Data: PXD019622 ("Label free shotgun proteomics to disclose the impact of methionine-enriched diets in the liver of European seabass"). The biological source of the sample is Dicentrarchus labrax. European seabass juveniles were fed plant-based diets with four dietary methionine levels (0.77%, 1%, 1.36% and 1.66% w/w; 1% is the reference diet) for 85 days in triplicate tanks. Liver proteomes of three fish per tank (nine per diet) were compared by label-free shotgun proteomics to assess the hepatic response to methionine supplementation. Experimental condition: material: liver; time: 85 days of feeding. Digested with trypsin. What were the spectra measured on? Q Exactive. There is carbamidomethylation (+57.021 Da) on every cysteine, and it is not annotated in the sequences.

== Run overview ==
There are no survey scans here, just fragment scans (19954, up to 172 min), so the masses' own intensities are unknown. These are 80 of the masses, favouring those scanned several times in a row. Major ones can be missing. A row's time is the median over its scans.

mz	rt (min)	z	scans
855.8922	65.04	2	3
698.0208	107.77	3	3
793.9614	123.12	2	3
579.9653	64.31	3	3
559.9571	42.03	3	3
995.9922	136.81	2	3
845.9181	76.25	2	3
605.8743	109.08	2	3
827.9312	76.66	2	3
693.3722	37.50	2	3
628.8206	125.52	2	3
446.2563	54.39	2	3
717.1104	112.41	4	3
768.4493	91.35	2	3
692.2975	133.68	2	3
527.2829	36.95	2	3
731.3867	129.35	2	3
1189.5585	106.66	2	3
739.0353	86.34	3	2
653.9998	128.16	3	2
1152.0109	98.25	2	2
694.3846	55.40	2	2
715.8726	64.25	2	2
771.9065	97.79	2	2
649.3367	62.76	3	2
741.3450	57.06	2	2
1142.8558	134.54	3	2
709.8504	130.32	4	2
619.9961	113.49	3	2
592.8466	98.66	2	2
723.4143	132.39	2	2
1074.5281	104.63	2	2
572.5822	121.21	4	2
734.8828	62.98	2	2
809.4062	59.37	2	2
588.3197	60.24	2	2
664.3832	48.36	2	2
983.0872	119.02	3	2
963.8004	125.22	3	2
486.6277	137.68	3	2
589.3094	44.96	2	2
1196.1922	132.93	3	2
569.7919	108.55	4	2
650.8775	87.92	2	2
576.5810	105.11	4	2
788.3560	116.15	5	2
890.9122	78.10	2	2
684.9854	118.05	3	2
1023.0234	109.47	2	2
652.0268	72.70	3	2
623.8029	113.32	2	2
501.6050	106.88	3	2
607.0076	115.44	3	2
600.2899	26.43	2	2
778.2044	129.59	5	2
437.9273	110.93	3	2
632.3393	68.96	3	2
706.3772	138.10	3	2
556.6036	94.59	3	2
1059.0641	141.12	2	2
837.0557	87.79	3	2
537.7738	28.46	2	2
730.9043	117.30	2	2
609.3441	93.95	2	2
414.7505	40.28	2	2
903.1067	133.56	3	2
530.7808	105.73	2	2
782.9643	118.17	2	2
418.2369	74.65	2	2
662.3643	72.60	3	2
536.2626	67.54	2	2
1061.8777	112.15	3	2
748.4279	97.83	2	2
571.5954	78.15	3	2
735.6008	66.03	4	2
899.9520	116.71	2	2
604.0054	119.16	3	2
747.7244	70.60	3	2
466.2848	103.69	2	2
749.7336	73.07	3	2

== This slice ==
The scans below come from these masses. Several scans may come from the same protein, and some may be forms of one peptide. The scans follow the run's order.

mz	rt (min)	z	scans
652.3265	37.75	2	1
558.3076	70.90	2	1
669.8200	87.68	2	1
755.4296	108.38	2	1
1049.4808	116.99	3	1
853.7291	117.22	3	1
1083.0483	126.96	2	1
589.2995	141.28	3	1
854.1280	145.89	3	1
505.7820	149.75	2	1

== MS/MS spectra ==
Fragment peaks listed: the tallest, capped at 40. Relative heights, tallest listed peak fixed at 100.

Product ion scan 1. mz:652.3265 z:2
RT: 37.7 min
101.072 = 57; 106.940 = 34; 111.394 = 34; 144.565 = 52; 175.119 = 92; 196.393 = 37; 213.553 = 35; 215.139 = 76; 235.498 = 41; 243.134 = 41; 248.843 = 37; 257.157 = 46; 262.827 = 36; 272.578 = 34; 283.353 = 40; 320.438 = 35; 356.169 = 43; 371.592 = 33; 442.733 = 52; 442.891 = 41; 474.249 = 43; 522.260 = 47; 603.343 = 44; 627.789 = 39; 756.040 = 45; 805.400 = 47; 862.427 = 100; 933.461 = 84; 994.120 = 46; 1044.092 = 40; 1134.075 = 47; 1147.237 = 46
What it could be:
1) LEQAGSDLSVER (confidence 99%)
What each peak is:
- 101.072: Imm-Q
- 175.119: y1
- 215.139: a2
- 243.134: b2
- 522.260: y10-H2O++
- 603.343: y5
- 805.400: y7
- 862.427: y8
- 933.461: y9

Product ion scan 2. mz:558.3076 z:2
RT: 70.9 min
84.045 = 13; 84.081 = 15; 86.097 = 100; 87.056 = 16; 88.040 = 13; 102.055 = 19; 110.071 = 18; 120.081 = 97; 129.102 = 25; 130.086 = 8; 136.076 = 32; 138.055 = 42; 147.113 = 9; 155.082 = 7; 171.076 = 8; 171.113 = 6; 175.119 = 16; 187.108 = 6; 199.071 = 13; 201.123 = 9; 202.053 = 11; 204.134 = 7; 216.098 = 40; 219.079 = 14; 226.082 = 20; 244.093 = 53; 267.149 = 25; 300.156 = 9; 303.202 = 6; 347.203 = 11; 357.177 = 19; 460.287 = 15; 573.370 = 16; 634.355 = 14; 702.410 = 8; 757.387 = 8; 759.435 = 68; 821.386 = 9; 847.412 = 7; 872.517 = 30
What it could be:
1) NEIGEIIATR (confidence 99%)
What each peak is:
- 84.045: Imm-E-H2O
- 86.097: Imm-L/I
- 87.056: a1
- 102.055: Imm-E
- 171.113: internal IG
- 175.119: y1
- 216.098: a2
- 226.082: b2-H2O
- 244.093: b2
- 300.156: internal EIG
- 347.203: y3
- 357.177: b3
- 460.287: y4
- 573.370: y5
- 702.410: y6
- 759.435: y7
- 872.517: y8

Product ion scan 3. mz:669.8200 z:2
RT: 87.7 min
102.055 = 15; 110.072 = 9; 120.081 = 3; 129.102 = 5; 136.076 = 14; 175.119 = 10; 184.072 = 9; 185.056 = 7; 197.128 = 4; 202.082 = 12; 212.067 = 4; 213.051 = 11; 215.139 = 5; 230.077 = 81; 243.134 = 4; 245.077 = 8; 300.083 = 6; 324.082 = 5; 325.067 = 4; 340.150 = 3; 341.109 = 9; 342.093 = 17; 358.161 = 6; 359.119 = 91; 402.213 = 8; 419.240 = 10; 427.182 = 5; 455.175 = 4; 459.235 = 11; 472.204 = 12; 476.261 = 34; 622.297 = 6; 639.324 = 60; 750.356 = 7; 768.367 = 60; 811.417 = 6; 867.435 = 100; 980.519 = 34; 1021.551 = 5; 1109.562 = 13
What it could be:
1) NDEIVEYGPFR (confidence 99%)
What each peak is:
- 102.055: Imm-E
- 120.081: Imm-F
- 136.076: Imm-Y
- 175.119: y1
- 202.082: a2
- 212.067: b2-H2O
- 213.051: b2-NH3
- 215.139: internal EI-CO
- 230.077: b2
- 243.134: internal EI
- 245.077: internal DE
- 340.150: internal DEI-H2O
- 341.109: b3-H2O
- 342.093: b3-NH3
- 358.161: internal DEI
- 359.119: b3
- 402.213: y3-NH3
- 419.240: y3
- 455.175: b4-NH3
- 459.235: y4-NH3
- 472.204: b4
- 476.261: y4
- 622.297: y5-NH3
- 639.324: y5
- 750.356: y6-H2O
- 768.367: y6
- 867.435: y7
- 980.519: y8
- 1109.562: y9

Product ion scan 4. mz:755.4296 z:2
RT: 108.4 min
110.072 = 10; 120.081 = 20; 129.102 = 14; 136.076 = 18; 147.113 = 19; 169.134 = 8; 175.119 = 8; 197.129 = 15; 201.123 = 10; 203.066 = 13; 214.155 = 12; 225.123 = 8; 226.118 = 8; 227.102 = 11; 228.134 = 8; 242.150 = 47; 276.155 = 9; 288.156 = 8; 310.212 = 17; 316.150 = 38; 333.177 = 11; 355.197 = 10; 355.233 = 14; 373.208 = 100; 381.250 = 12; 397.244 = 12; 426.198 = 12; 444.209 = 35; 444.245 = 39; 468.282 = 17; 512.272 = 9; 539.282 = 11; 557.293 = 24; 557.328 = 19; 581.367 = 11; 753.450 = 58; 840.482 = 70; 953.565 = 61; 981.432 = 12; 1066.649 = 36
What it could be:
1) SDIQLLSPVLAPEK (confidence 99%)
What each peak is:
- 129.102: y1-H2O
- 147.113: y1
- 169.134: internal PV-CO
- 197.129: internal PV
- 201.123: internal LS
- 203.066: b2
- 214.155: internal IQ-CO
- 227.102: internal PE
- 242.150: internal IQ
- 276.155: y2
- 288.156: a3
- 310.212: internal PVL
- 316.150: b3
- 355.197: y3-H2O
- 355.233: internal IQL
- 373.208: y3
- 381.250: internal PVLA
- 397.244: internal LSPV
- 426.198: b4-H2O
- 444.209: b4
- 444.245: y4
- 468.282: y9-H2O++
- 539.282: b5-H2O
- 557.293: b5
- 557.328: y5
- 753.450: y7
- 840.482: y8
- 953.565: y9
- 1066.649: y10

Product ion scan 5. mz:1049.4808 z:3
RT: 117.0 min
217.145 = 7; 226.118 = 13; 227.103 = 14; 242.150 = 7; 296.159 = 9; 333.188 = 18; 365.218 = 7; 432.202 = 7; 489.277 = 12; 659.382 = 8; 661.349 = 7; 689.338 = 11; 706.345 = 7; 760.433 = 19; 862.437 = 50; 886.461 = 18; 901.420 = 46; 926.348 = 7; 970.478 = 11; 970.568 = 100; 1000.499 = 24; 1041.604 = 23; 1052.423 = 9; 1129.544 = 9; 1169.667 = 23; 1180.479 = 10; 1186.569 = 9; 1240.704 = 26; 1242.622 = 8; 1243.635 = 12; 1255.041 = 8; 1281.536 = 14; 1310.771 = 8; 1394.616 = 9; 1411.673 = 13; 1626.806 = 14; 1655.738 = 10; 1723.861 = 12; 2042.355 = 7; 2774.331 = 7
What it could be:
1) MVPENGAFNSPFSLDEPQWVPDKECPR (confidence 90%)
What each peak is:
- 432.202: y3
- 689.338: y5
- 706.345: y11++
- 901.420: y7
- 1000.499: y8
- 1186.569: y9
- 1411.673: y11
- 1655.738: y13

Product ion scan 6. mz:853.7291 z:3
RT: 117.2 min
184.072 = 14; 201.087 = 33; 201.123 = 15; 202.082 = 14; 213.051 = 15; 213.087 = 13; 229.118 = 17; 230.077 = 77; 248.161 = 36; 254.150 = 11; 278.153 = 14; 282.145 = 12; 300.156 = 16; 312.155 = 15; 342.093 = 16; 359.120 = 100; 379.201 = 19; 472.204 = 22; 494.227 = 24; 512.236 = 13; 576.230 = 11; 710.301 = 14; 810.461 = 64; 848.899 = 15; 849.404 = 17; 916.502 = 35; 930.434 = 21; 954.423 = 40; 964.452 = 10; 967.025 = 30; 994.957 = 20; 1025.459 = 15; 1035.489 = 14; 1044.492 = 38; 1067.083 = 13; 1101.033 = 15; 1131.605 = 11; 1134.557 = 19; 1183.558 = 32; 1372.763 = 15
Compared with scan 3, the neutral mass is about 1220.54 Da heavier. Shared peaks include that scan's b2, b3 and b4.
What it could be:
1) NDEIVEYGPFRDVAPFSEDTMK (confidence 99%)
What each peak is:
- 201.123: internal VE-CO
- 202.082: a2
- 213.051: b2-NH3
- 229.118: internal VE
- 230.077: b2
- 278.153: y2
- 342.093: b3-NH3
- 359.120: b3
- 379.201: y3
- 472.204: b4
- 494.227: y4
- 576.230: internal PFSED
- 710.301: y6
- 848.899: y15++
- 849.404: y15++ 13C
- 930.434: y16++
- 954.423: y8
- 994.957: y17++
- 1025.459: y9
- 1035.489: y18-H2O++
- 1044.492: y18++
- 1101.033: y19++

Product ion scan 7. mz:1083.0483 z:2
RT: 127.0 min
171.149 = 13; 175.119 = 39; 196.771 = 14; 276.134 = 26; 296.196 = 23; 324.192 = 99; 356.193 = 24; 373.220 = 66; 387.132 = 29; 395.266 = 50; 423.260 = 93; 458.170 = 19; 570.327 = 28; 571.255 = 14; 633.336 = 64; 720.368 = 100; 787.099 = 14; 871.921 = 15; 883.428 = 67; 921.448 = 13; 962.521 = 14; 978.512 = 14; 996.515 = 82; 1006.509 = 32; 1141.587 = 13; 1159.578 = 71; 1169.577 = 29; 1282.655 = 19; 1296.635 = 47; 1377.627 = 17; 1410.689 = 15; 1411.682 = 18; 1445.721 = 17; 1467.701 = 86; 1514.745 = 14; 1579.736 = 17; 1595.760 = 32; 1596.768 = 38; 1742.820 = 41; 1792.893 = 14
What it could be:
1) (pyro)-QLVVFQGNHYLYSPYPTR (confidence 99%)
What each peak is:
- 175.119: y1
- 276.134: internal FQ
- 296.196: a3
- 324.192: b3
- 356.193: y3-NH3
- 373.220: y3
- 395.266: a4
- 423.260: b4
- 570.327: b5
- 633.336: y5
- 720.368: y6
- 871.921: y14++
- 883.428: y7
- 921.448: y15++
- 978.512: y8-H2O
- 996.515: y8
- 1006.509: b9
- 1159.578: y9
- 1169.577: b10
- 1282.655: b11
- 1296.635: y10
- 1410.689: y11
- 1411.682: y11 13C
- 1445.721: b12
- 1467.701: y12
- 1514.745: b13-H2O
- 1595.760: y13
- 1596.768: y13 13C
- 1742.820: y14

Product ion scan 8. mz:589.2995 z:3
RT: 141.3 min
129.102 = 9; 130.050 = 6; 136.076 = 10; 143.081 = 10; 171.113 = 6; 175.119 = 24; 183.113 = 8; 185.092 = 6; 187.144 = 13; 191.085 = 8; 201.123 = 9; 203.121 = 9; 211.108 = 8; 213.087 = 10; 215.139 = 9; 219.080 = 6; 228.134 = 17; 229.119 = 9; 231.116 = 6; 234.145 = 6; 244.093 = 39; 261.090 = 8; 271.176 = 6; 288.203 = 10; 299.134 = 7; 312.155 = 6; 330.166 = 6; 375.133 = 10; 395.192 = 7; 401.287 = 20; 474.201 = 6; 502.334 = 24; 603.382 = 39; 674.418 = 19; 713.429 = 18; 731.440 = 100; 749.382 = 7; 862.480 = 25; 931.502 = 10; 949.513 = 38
What it could be: unassigned

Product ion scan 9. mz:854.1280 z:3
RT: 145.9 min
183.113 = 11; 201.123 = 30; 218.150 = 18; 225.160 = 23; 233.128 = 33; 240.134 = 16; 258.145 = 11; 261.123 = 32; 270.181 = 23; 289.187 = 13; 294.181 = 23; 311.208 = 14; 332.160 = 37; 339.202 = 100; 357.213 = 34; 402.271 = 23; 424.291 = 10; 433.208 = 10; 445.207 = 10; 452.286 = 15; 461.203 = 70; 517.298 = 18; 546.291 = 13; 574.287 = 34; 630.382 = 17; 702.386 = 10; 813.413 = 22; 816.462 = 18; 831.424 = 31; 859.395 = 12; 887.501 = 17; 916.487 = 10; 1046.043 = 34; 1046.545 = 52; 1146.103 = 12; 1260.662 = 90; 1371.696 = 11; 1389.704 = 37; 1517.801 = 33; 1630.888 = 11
What it could be:
1) GVISLPYAEIKEPFEAWLDLAAK (confidence 99%)
What each peak is:
- 201.123: y2-NH3
- 218.150: y2
- 233.128: internal PY-CO
- 240.134: internal KE-H2O
- 258.145: internal KE
- 261.123: internal PY
- 270.181: b3
- 289.187: y3
- 332.160: internal PYA
- 339.202: b4-H2O
- 357.213: b4
- 402.271: y4
- 445.207: internal PFEA
- 452.286: b5-H2O
- 461.203: internal PYAE
- 517.298: y5
- 574.287: internal PYAEI
- 630.382: y6
- 702.386: internal PYAEIK
- 816.462: y7
- 887.501: y8
- 1046.043: y18++
- 1046.545: y18++ 13C
- 1146.103: y20++
- 1260.662: y11
- 1371.696: y12-H2O
- 1389.704: y12
- 1517.801: y13
- 1630.888: y14

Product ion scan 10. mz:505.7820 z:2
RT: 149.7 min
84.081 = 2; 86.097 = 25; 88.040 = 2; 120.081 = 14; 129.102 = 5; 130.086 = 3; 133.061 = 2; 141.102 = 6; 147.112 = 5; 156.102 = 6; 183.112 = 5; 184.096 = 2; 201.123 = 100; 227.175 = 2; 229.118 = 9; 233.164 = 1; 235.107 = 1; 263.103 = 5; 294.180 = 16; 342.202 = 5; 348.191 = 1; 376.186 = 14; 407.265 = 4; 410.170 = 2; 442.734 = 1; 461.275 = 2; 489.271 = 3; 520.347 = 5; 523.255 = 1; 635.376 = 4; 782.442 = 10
What it could be:
1) DIFDLLFK (confidence 99%)
What each peak is:
- 84.081: Imm-K-NH3
- 86.097: Imm-L/I
- 88.040: a1
- 120.081: Imm-F
- 129.102: y1-H2O
- 130.086: y1-NH3
- 147.112: y1
- 201.123: a2
- 227.175: internal LL
- 229.118: b2
- 235.107: internal FD-CO
- 263.103: internal FD
- 294.180: y2
- 342.202: internal DLL
- 348.191: a3
- 376.186: b3
- 407.265: y3
- 489.271: internal IFDL
- 520.347: y4
- 635.376: y5
- 782.442: y6

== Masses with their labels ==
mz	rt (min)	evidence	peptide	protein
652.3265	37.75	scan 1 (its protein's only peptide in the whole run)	LEQAGSDLSVER	dym (rests on one peptide)
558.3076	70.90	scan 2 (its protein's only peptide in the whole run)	NEIGEIIATR	npc1l1 (rests on one peptide)
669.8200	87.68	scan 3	NDEIVEYGPFR	rpn1
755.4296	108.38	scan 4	SDIQLLSPVLAPEK	Fumarylacetoacetate hydrolase domain containing 2A (A0A8C4IHH5)
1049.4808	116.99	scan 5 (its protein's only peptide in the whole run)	MVPENGAFNSPFSLDEPQWVPDKECPR	zfyve21 (rests on one peptide)
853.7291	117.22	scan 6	NDEIVEYGPFRDVAPFSEDTMK	rpn1
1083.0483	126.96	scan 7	(pyro)-QLVVFQGNHYLYSPYPTR	rpn1
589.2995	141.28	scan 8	unknown	-
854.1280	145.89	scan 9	GVISLPYAEIKEPFEAWLDLAAK	Counting factor associated protein D (A0A8C4F836)
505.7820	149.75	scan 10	DIFDLLFK	mtm1

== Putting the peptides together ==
- Scans 3, 6 and 7: 3 peptides of Dolichyl-diphosphooligosaccharide--protein glycosyltransferase subunit 1 (rpn1, A0A8C4HS16). These scans cover residues 149-166 and 191-212 of its 604 residues.